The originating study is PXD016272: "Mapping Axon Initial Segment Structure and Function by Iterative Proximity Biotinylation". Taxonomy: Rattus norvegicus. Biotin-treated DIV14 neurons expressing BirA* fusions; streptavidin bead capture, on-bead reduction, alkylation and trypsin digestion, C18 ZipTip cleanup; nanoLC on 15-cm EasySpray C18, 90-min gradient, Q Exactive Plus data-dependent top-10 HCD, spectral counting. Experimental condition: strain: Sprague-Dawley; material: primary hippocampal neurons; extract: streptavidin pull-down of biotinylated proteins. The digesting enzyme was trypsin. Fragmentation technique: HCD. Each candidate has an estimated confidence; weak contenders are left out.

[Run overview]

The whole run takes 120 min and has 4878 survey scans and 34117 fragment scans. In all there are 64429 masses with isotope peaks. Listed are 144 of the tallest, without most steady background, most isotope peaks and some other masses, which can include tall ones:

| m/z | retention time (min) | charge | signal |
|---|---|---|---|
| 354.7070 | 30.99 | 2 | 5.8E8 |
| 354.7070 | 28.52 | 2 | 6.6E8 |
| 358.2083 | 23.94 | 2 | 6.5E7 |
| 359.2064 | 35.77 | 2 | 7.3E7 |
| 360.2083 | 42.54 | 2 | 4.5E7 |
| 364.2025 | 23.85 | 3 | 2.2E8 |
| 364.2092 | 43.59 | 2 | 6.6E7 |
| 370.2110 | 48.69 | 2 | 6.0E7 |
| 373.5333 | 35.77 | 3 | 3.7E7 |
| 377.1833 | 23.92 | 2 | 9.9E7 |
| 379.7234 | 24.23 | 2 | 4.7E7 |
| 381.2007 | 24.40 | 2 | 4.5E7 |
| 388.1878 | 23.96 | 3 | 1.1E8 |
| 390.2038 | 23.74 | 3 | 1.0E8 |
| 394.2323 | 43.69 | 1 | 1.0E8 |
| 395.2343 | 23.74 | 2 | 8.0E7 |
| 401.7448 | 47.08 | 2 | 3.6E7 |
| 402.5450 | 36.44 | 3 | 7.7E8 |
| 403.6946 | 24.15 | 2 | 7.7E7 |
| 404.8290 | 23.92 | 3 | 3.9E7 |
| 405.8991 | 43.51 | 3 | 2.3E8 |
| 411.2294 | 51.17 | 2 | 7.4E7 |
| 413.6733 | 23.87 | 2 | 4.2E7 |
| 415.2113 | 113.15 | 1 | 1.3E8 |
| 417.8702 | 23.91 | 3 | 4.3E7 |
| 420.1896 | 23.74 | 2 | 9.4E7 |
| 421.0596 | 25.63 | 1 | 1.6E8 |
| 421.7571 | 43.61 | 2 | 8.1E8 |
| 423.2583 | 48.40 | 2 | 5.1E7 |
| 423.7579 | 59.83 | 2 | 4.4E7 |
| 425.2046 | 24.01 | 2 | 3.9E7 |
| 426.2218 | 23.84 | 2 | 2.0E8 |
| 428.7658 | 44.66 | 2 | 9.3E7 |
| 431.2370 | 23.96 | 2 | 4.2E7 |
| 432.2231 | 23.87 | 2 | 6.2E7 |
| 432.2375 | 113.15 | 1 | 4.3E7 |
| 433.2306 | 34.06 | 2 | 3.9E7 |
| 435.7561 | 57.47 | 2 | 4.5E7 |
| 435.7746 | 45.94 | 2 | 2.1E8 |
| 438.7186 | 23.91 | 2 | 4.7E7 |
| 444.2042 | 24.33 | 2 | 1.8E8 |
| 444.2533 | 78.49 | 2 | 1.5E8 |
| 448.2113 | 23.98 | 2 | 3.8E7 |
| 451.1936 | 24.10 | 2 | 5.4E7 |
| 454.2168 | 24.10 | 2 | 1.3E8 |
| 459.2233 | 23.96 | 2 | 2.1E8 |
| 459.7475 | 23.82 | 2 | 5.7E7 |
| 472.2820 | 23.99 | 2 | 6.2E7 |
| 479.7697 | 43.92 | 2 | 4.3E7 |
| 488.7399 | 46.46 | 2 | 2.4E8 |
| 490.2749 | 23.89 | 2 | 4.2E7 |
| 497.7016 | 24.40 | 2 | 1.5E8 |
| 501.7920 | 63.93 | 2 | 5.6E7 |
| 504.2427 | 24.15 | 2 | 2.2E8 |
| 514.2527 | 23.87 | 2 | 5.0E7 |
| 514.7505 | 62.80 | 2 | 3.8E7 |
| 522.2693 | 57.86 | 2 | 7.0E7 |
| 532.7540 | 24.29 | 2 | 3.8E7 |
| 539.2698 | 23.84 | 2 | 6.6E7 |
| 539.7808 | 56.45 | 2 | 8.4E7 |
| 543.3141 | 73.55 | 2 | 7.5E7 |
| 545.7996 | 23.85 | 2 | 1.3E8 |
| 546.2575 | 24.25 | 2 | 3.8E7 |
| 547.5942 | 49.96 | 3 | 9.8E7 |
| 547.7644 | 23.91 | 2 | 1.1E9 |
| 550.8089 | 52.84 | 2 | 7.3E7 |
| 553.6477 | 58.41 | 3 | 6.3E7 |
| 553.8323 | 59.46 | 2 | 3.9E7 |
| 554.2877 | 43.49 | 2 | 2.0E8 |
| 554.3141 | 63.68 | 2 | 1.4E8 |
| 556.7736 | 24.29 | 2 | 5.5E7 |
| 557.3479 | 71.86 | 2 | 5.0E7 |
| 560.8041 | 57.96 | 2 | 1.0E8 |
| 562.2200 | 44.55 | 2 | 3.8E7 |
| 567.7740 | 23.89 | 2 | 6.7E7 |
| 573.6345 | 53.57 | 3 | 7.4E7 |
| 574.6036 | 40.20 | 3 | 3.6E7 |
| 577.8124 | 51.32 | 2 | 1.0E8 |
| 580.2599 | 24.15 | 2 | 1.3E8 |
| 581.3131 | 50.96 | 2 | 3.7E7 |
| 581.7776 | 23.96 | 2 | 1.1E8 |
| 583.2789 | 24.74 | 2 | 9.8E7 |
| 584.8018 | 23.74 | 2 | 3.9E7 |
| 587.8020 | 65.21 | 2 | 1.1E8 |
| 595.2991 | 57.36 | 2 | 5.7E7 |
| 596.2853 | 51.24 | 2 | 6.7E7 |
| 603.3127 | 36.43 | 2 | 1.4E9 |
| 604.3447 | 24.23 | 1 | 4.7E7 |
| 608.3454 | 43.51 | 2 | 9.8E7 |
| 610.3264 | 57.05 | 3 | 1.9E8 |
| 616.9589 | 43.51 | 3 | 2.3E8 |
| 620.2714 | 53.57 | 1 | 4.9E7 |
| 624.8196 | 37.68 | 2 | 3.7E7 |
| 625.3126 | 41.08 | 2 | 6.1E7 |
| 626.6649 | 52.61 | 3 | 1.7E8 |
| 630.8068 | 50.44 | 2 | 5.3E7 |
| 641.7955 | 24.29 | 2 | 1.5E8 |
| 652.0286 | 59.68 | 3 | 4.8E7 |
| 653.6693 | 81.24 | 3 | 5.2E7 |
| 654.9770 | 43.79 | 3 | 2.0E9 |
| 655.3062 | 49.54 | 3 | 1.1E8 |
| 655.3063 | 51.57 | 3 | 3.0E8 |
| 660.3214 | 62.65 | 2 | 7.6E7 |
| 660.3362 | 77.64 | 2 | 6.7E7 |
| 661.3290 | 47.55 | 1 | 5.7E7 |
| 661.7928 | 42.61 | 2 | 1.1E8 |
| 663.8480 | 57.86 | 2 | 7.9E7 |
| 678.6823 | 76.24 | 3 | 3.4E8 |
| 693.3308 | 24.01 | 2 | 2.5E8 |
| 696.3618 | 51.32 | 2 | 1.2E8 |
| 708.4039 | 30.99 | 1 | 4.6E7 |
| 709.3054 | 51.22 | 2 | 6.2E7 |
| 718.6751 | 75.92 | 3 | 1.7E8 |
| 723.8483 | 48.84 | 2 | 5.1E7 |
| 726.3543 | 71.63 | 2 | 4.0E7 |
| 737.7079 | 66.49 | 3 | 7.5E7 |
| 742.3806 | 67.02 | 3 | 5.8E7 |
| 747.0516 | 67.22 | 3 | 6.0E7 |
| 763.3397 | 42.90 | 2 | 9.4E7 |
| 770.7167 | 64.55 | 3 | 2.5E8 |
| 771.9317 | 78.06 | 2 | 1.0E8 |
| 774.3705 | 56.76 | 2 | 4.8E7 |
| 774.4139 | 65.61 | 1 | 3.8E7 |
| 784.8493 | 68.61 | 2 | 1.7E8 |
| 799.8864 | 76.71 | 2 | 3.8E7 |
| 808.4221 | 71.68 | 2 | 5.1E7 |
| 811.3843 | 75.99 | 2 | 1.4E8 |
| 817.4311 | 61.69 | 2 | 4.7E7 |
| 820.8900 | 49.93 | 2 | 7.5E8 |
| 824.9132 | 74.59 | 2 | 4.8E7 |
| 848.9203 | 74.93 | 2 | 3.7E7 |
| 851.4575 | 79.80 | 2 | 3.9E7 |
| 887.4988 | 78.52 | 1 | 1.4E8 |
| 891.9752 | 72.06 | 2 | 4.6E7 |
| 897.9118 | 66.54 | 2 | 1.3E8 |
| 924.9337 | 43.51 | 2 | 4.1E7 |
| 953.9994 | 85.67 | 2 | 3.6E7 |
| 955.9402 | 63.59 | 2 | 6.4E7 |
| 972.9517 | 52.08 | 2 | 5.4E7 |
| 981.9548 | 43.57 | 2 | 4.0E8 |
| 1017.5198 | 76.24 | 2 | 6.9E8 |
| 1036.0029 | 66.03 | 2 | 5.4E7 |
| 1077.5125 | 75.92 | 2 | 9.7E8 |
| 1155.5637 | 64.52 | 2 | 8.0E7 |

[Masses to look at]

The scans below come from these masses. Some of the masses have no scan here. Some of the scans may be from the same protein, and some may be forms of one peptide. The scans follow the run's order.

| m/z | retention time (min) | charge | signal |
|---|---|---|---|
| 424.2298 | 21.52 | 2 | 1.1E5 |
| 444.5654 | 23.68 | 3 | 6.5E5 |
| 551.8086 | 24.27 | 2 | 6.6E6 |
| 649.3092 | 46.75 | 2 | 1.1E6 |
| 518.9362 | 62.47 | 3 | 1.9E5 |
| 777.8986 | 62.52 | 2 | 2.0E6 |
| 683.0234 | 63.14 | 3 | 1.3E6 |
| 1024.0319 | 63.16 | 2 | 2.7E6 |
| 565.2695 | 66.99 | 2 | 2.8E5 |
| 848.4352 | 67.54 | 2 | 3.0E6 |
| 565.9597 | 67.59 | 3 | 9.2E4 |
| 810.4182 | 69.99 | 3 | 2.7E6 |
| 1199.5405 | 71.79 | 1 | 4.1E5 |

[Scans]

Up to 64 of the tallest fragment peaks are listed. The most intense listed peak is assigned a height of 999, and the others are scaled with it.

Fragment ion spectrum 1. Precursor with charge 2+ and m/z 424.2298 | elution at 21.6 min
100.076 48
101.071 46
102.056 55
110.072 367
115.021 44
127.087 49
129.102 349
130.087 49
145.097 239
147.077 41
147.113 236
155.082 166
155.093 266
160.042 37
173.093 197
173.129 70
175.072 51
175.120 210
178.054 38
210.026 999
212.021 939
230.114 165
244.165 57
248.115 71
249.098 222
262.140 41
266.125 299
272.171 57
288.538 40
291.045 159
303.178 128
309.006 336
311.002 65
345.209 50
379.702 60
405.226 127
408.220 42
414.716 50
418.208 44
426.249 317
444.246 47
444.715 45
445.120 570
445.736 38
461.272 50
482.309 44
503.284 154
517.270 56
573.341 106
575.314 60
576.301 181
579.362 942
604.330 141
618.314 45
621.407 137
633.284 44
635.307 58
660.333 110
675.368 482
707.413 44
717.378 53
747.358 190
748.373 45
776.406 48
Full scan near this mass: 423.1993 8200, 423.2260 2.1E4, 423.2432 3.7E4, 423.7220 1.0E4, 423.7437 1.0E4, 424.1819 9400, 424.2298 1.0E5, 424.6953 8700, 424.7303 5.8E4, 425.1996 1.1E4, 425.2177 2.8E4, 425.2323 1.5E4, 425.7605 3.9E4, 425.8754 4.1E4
Ions assigned: y(1) +K 147.113, y(2) +D 262.140, y(4) +LQ 503.284, y(5) +T 604.330, y(6) +A 675.368, b(2) +AT 173.093, y(1)-H2O 129.102, y(1)-NH3 130.087, y(7)-H2O^2+ 379.702, b(2)-H2O 155.082, a(2) 145.097, imm(Q) 101.071
Best candidate: ATATLQDK (prob. 0.99)

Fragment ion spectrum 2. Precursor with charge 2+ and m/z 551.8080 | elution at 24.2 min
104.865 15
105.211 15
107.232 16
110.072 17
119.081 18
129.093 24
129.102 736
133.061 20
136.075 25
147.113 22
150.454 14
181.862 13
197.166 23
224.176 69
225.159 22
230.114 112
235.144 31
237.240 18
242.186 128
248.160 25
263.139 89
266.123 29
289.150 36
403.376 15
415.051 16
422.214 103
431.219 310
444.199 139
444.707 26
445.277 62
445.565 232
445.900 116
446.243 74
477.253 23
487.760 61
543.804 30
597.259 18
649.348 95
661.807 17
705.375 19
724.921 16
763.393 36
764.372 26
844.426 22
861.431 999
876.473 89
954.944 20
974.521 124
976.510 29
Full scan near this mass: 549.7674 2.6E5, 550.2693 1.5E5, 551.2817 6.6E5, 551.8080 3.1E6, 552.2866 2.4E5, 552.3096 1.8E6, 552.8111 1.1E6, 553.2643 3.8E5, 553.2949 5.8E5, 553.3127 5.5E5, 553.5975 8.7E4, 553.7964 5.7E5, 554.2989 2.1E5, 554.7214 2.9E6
Ions assigned: y(1) +K 147.113, y(2) +T 248.160, y(6) 649.348, y(7) +D 764.372, y(8) +P 861.431, y(8)^2+ 431.219, y(9) +L 974.521, y(9)^2+ 487.760, b(2) +KL 242.186, y(1)-H2O 129.102, y(8)-H2O^2+ 422.214, b(2)-H2O 224.176, b(2)-NH3 225.159
Best candidate: KLPDSNSLTK (prob. 0.99)

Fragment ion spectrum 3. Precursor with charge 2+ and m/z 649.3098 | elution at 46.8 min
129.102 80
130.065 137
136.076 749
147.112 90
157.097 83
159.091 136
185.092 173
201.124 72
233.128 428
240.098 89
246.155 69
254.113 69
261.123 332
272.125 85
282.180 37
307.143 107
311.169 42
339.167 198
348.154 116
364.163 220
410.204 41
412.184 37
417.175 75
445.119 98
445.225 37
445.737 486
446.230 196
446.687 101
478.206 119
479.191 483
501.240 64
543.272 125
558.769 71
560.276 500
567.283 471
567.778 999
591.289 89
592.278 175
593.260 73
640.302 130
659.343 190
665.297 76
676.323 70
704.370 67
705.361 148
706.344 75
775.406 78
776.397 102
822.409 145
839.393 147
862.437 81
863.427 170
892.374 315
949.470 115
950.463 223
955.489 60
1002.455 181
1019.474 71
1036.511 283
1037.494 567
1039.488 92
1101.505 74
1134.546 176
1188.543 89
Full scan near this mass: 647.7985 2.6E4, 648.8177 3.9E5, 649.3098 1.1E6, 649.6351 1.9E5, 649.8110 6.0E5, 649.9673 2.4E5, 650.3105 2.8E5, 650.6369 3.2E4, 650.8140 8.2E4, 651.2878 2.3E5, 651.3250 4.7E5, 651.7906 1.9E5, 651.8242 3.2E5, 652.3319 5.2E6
Ions assigned: y(1) +K 147.112, y(2) +C[+57.0215] 307.143, y(3) +G 364.163, y(4) +N[+0.9840] 479.191, y(5) +I 592.278, y(6) +L 705.361, y(7) +A 776.397, y(8) +S 863.427, y(9) +S 950.463, y(10) +S 1037.494, y(11) +P 1134.546, y(11)^2+ 567.778, b(2) +YP 261.123, b(3) +S 348.154, b(6) +SSA 593.260, b(7) +L 706.344, y(1)-H2O 129.102, y(10)-H2O 1019.474, y(11)-H2O^2+ 558.769, b(4)-H2O 417.175, a(2) 233.128, parent-H2O^2+ 640.302, internal PS-CO 157.097, internal PS 185.092, internal PSS-H2O 254.113, internal PSS 272.125, imm(Y) 136.076
Best candidate: YPSSSALIN[+0.9840]GC[+57.0215]K (prob. 0.99)

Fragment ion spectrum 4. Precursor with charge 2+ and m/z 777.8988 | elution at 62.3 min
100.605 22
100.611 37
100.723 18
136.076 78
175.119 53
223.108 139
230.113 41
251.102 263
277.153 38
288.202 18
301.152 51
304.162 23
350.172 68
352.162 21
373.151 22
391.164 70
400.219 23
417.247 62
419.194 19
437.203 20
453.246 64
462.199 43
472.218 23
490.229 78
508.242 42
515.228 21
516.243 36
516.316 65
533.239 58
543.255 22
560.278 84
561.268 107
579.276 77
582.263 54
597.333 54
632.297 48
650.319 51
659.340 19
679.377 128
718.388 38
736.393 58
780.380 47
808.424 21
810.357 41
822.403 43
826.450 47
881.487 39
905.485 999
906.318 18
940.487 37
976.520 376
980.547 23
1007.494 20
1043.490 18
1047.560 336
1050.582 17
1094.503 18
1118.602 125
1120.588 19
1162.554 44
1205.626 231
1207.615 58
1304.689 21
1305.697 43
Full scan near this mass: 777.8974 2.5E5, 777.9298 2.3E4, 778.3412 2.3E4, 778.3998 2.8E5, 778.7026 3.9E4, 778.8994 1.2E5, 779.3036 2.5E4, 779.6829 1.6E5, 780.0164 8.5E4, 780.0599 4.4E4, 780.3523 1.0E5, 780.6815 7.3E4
Ions assigned: y(1) +R 175.119, y(2) +L 288.202, y(7) 808.424, y(8) +P 905.485, y(8)^2+ 453.246, y(9) +A 976.520, y(10) +A 1047.560, y(11) +A 1118.602, y(12) +S 1205.626, y(13) +V 1304.689, b(2) +SY 251.102, b(3) +V 350.172, b(4) +S 437.203, b(5) +A 508.242, b(6) +A 579.276, b(7) +A 650.319, b(4)-H2O 419.194, b(5)-H2O 490.229, b(6)-H2O 561.268, b(7)-H2O 632.297, b(12)-H2O 1162.554, a(2) 223.108, internal SAA 230.113, internal SAAA 301.152, imm(Y) 136.076
Best candidate: SYVSAAAPSAFQSLR (prob. 0.99)

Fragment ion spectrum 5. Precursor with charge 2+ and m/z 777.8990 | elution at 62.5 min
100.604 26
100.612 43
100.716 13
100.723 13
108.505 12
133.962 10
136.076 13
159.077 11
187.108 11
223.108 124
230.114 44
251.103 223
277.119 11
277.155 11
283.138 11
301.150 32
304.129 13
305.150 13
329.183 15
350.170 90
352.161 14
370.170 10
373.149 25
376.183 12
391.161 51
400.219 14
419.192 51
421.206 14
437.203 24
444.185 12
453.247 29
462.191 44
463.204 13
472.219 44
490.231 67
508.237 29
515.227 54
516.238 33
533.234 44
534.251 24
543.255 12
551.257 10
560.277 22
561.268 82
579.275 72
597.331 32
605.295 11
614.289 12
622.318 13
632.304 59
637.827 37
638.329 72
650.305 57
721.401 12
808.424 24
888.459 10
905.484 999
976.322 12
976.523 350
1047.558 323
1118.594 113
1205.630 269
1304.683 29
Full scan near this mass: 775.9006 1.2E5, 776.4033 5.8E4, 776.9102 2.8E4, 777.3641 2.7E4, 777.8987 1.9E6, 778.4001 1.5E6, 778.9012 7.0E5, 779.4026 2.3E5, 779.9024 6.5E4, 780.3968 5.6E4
Same precursor as scan 4 and at about the same time. The peaks in common include scan 4's y(7), y(8), y(8)^2+, y(9), y(10), y(11), y(12) and y(13).
Ions assigned: y(6) 721.401, y(7) +S 808.424, y(8) +P 905.484, y(8)^2+ 453.247, y(9) +A 976.523, y(10) +A 1047.558, y(11) +A 1118.594, y(12) +S 1205.630, y(13) +V 1304.683, b(2) +SY 251.103, b(3) +V 350.170, b(4) +S 437.203, b(5) +A 508.237, b(6) +A 579.275, b(7) +A 650.305, y(8)-NH3 888.459, b(4)-H2O 419.192, b(5)-H2O 490.231, b(6)-H2O 561.268, b(7)-H2O 632.304, a(2) 223.108, a(7) 622.318, internal SA 159.077, internal VS 187.108, internal SAA 230.114, internal SAAA 301.150, internal QSL 329.183, internal YVSA 421.206, imm(Y) 136.076
Best candidate: SYVSAAAPSAFQSLR (prob. 0.99)

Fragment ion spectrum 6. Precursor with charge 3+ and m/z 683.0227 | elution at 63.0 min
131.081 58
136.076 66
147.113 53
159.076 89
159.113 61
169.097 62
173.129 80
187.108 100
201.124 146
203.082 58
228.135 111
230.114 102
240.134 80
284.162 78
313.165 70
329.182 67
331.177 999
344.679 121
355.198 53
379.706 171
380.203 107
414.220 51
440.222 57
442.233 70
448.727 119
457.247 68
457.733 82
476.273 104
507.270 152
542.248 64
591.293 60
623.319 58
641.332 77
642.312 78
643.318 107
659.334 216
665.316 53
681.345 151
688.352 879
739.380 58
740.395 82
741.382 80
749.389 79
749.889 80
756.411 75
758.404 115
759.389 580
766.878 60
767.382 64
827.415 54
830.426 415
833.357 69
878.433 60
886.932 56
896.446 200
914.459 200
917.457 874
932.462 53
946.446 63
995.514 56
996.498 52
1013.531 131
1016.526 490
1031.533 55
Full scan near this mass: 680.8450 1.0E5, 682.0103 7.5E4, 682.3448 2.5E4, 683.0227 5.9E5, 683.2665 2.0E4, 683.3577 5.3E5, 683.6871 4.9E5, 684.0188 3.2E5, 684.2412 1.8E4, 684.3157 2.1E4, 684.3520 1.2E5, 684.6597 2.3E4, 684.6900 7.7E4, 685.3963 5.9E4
Ions assigned: y(1) +K 147.113, y(4) +TVE 476.273, y(5) +D 591.293, y(6) +P 688.352, y(6)^2+ 344.679, y(7) +A 759.389, y(8) +A 830.426, y(9) +S 917.457, y(10) +V 1016.526, b(2) +IS 201.124, b(7) 659.334, b(8) +V 758.404, b(10) +SS 932.462, b(11) +V 1031.533, b(3)-H2O 284.162, b(4)-H2O 355.198, b(7)-H2O 641.332, b(7)-NH3 642.312, b(8)-H2O 740.395, b(8)-NH3 741.382, b(10)-H2O 914.459, b(11)-H2O 1013.531, a(2) 173.129, internal SA-CO 131.081, internal SA 159.076, internal VS-CO 159.113, internal AP 169.097, internal VS 187.108, internal SAA 230.114, internal AAP 240.134, internal VSAA 329.182, internal PDTVE 542.248
Best candidate: ISTATNAVSSVVSAAPDTVEK (prob. 0.99)

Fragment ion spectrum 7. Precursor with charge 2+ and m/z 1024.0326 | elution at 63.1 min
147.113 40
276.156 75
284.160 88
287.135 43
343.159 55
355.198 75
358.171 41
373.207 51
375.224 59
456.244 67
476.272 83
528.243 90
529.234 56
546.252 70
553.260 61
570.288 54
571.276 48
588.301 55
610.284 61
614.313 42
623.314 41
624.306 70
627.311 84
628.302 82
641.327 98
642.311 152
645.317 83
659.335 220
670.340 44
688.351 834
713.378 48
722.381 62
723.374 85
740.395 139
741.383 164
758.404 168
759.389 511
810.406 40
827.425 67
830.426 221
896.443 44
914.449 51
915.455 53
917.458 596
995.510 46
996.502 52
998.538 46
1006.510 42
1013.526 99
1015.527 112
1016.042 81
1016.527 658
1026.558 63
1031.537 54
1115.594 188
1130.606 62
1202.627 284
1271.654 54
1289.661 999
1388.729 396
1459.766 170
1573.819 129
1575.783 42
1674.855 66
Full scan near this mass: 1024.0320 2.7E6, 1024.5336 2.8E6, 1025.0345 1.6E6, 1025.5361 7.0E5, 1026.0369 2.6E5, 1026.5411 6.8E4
Same neutral mass as scan 6, at another charge and at about the same time. Recurring here: scan 6's b(11), y(1), y(4), y(6), y(7), y(8), y(9) and y(10).
Ions assigned: y(1) +K 147.113, y(2) +E 276.156, y(3) +V 375.224, y(4) +T 476.272, y(6) +PD 688.351, y(7) +A 759.389, y(8) +A 830.426, y(9) +S 917.458, y(10) +V 1016.527, y(11) +V 1115.594, y(12) +S 1202.627, y(13) +S 1289.661, y(14) +V 1388.729, y(15) +A 1459.766, y(16) +N 1573.819, y(17) +T 1674.855, b(4) 373.207, b(6) +TN 588.301, b(7) +A 659.335, b(8) +V 758.404, b(11) +SSV 1031.537, b(12) +V 1130.606, y(6)-H2O 670.340, b(3)-H2O 284.160, b(4)-H2O 355.198, b(5)-H2O 456.244, b(6)-H2O 570.288, b(6)-NH3 571.276, b(7)-H2O 641.327, b(7)-NH3 642.311, b(8)-H2O 740.395, b(8)-NH3 741.383, b(9)-H2O 827.425, b(11)-H2O 1013.526, b(14)-NH3 1271.654, parent-NH3^2+ 1015.527, internal ATN 287.135, internal ATNA 358.171
Best candidate: ISTATNAVSSVVSAAPDTVEK (prob. 0.99)

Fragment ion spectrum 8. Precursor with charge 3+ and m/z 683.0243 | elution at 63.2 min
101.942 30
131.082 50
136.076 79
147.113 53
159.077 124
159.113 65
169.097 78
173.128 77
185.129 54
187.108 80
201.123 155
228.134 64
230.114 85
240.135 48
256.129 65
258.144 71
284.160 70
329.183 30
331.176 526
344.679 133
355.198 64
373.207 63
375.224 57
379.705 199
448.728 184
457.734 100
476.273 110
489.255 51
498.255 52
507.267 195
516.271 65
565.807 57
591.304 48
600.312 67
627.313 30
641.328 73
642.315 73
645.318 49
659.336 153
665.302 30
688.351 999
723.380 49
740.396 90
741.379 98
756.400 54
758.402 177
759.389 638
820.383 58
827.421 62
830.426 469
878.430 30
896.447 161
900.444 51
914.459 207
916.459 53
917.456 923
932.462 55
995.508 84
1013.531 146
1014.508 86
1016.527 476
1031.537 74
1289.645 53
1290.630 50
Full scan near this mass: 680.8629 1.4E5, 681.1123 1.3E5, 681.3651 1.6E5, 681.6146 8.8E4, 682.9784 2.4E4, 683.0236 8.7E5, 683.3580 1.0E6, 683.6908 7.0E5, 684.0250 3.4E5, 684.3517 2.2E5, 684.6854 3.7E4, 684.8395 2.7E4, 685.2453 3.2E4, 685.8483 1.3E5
Same neutral mass as scan 7, in a different charge state and at about the same time. Shared peaks include scan 7's y(1), y(3), y(4), y(6), y(7), y(8), y(9) and y(10).
Ions assigned: y(1) +K 147.113, y(3) +VE 375.224, y(4) +T 476.273, y(5) +D 591.304, y(6) +P 688.351, y(6)^2+ 344.679, y(7) +A 759.389, y(8) +A 830.426, y(9) +S 917.456, y(10) +V 1016.527, b(2) +IS 201.123, b(4) +TA 373.207, b(7) +TNA 659.336, b(8) +V 758.402, b(10) +SS 932.462, b(11) +V 1031.537, y(2)-H2O 258.144, b(3)-H2O 284.160, b(4)-H2O 355.198, b(7)-H2O 641.328, b(7)-NH3 642.315, b(8)-H2O 740.396, b(8)-NH3 741.379, b(9)-H2O 827.421, b(10)-H2O 914.459, b(11)-H2O 1013.531, b(11)-NH3 1014.508, a(2) 173.128, internal SA-CO 131.082, internal SA 159.077, internal VS-CO 159.113, internal AP 169.097, internal VS 187.108, internal SAA 230.114, internal AAP 240.135, internal VSAA 329.183
Best candidate: ISTATNAVSSVVSAAPDTVEK (prob. 0.99)

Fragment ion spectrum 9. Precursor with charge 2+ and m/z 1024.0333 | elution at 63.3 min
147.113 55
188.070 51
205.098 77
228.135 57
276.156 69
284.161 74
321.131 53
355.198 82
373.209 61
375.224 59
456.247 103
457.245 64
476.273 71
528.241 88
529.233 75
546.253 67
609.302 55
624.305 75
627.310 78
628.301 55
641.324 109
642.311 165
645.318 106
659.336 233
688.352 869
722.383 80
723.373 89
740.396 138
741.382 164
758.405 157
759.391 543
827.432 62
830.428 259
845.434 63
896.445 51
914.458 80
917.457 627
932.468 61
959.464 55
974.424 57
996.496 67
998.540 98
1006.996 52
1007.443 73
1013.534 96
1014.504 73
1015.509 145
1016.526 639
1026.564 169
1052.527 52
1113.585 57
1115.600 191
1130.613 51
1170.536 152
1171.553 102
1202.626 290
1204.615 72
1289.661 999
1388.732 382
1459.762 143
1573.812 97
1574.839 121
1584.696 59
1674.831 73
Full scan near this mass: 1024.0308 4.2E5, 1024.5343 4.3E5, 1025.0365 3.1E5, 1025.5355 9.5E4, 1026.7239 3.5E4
The same neutral mass as scan 8, in a different charge state and at about the same time. The peaks in common include scan 8's y(1), y(3), y(4), y(6), y(7), y(8), y(9) and y(10).
Ions assigned: y(1) +K 147.113, y(2) +E 276.156, y(3) +V 375.224, y(4) +T 476.273, y(6) +PD 688.352, y(7) +A 759.391, y(8) +A 830.428, y(9) +S 917.457, y(10) +V 1016.526, y(11) +V 1115.600, y(12) +S 1202.626, y(13) +S 1289.661, y(14) +V 1388.732, y(15) +A 1459.762, y(16) +N 1573.812, b(4) 373.209, b(7) +TNA 659.336, b(8) +V 758.405, b(9) +S 845.434, b(10) +S 932.468, b(12) +VV 1130.613, b(3)-H2O 284.161, b(4)-H2O 355.198, b(5)-H2O 456.247, b(7)-H2O 641.324, b(7)-NH3 642.311, b(8)-H2O 740.396, b(8)-NH3 741.382, b(9)-H2O 827.432, b(10)-H2O 914.458, b(11)-H2O 1013.534, b(11)-NH3 1014.504, b(12)-NH3 1113.585, parent-NH3^2+ 1015.509
Best candidate: ISTATNAVSSVVSAAPDTVEK (prob. 0.99)

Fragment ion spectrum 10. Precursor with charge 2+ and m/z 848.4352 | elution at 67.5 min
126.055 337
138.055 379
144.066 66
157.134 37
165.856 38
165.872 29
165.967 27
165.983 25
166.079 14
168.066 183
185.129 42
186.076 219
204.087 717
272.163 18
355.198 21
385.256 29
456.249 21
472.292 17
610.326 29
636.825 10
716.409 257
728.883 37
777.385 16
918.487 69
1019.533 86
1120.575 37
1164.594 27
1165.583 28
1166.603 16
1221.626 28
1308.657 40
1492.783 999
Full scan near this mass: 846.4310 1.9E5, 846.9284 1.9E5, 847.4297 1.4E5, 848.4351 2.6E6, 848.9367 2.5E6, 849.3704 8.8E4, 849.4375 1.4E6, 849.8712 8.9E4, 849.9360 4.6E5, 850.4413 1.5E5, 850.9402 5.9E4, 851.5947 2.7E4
Ions assigned: y(3) +PLR 385.256, y(4) +S 472.292, y(6) +PF 716.409, y(8) +AM 918.487, y(9) +T 1019.533, y(10) +T 1120.575, y(11) +T 1221.626, y(12) +S 1308.657, b(2) +AL 185.129, b(3) +S 272.163, b(8) 777.385, b(4)-H2O 355.198, b(5)-H2O 456.249, a(2) 157.134, HexNAc fragment oxonium 138.055, HexNAc fragment oxonium 144.066, HexNAc-2H2O oxonium 168.066, HexNAc-H2O oxonium 186.076, HexNAc oxonium 204.087, Y0 1492.783
Best candidate: ALSTTTAMPFSPLR with O-linked sugar of composition HexNAc1 (+203.079 Da); the site is not settled (prob. 0.90)

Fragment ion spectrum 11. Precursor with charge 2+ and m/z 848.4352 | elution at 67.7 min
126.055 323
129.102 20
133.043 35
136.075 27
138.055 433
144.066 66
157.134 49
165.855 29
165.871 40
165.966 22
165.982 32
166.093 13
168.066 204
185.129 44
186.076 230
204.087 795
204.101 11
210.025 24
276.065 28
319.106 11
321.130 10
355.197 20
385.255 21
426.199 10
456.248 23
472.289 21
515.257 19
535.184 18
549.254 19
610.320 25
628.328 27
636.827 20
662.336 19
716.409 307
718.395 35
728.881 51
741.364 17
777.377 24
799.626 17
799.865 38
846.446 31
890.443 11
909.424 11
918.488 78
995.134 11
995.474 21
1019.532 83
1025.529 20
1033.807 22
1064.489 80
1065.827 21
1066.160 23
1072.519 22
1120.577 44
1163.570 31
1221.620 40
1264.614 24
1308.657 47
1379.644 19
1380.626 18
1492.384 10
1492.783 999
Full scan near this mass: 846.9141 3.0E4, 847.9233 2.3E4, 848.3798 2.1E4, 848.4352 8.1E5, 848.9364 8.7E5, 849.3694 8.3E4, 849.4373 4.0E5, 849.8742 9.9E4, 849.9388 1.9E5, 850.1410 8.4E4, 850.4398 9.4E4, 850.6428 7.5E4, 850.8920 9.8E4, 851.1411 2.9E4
Ions assigned: y(3) +PLR 385.255, y(4) +S 472.289, y(6) +PF 716.409, y(8) +AM 918.488, y(9) +T 1019.532, y(10) +T 1120.577, y(11) +T 1221.620, y(12) +S 1308.657, b(2) +AL 185.129, b(8) 777.377, b(4)-H2O 355.197, b(5)-H2O 456.248, b(7)-H2O 628.328, a(2) 157.134, HexNAc fragment oxonium 138.055, HexNAc fragment oxonium 144.066, HexNAc-2H2O oxonium 168.066, HexNAc-H2O oxonium 186.076, HexNAc oxonium 204.087, Y0 1492.783
Best candidate: ALSTTTAMPFSPLR with O-linked sugar of composition HexNAc1 (+203.079 Da); the site is not settled (prob. 0.90)

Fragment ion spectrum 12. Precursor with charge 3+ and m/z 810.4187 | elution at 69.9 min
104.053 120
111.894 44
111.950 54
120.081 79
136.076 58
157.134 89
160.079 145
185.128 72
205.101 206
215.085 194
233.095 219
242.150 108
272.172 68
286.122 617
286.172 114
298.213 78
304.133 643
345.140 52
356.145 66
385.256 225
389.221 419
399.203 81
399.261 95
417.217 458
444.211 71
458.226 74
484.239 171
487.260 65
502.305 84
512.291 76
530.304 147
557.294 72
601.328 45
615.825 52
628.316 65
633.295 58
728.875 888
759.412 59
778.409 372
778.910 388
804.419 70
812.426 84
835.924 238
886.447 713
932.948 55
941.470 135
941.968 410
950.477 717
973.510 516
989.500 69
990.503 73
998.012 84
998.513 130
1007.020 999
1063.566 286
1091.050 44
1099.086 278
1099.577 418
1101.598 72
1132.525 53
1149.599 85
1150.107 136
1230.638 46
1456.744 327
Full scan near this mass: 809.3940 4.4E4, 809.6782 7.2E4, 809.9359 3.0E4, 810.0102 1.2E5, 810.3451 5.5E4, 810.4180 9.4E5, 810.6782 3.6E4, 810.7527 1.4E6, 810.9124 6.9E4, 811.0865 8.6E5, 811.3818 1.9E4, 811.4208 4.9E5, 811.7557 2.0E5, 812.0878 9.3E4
Ions assigned: y(2) +PR 272.172, y(3) +L 385.256, y(5) +TD 601.328, y(8)^2+ +PFQ 487.260, y(9) +K 1101.598, y(10) +E 1230.638, y(10)^2+ 615.825, y(13)^2+ +VPE 778.409, y(14)^2+ +D 835.924, y(15)^2+ +T 886.447, y(16)^2+ +Q 950.477, y(17)^2+ +L 1007.020, y(18)^2+ +I 1063.566, y(19)^2+ +A 1099.086, y(20)^2+ +T 1149.599, b(2) +MT 233.095, b(3) +A 304.133, b(4) +I 417.217, b(5) +L 530.304, b(7) +QT 759.412, b(9) +DV 973.510, b(13) 1456.744, b(13)^2+ 728.875, y(16)-H2O^2+ 941.470, y(16)-NH3^2+ 941.968, y(17)-H2O^2+ 998.012, y(17)-NH3^2+ 998.513, b(2)-H2O 215.085, b(3)-H2O 286.122, b(4)-H2O 399.203, b(5)-H2O 512.291, a(2) 205.101, a(4) 389.221, a(5) 502.305, parent-H2O^3+ 804.419, internal AI-CO 157.134, internal AI 185.128, internal LQ 242.150, internal AIL 298.213, internal QTD 345.140, internal PEE 356.145, internal TAIL 399.261, internal QTDV 444.211, internal LQTD 458.226, internal PEEK 484.239, imm(M) 104.053, imm(F) 120.081, y(13)^2+ iso1 778.910, y(20)^2+ iso1 1150.107
Best candidate: MTAILQTDVPEEKPFQTDLPR (prob. 0.99)

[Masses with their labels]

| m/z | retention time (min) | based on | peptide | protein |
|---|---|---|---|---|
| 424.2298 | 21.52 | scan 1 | ATATLQDK | Ank3 |
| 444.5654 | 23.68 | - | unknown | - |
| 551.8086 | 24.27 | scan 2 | KLPDSNSLTK | Ank3 |
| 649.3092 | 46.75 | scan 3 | YPSSSALIN[+0.9840]GC[+57.0215]K | Ank3 |
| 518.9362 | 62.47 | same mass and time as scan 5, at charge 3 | SYVSAAAPSAFQSLR | Ank3 |
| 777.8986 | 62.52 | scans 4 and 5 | SYVSAAAPSAFQSLR | Ank3 |
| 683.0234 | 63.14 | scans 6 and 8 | ISTATNAVSSVVSAAPDTVEK | Ank3 |
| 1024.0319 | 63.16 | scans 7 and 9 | ISTATNAVSSVVSAAPDTVEK | Ank3 |
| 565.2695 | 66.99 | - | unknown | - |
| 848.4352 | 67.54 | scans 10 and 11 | ALSTTTAMPFSPLR and O-linked sugar of composition HexNAc1 (+203.079 Da), position not fixed by the fragments | Ank3 |
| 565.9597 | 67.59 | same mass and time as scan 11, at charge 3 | ALSTTTAMPFSPLR + O-linked sugar of composition HexNAc1 (+203.079 Da) (site open) | Ank3 |
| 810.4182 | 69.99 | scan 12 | MTAILQTDVPEEKPFQTDLPR | Ank3 |
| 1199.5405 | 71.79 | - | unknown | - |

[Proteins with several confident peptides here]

- Scans 1, 2, 3, 4, 5, 6, 7, 8, 9, 10, 11 and 12: 7 peptides of Ankyrin 3 (Ank3, A0ABK0M8U1). These scans cover residues 1686-1755, 1800-1809 and 1877-1897 of its 4292 residues.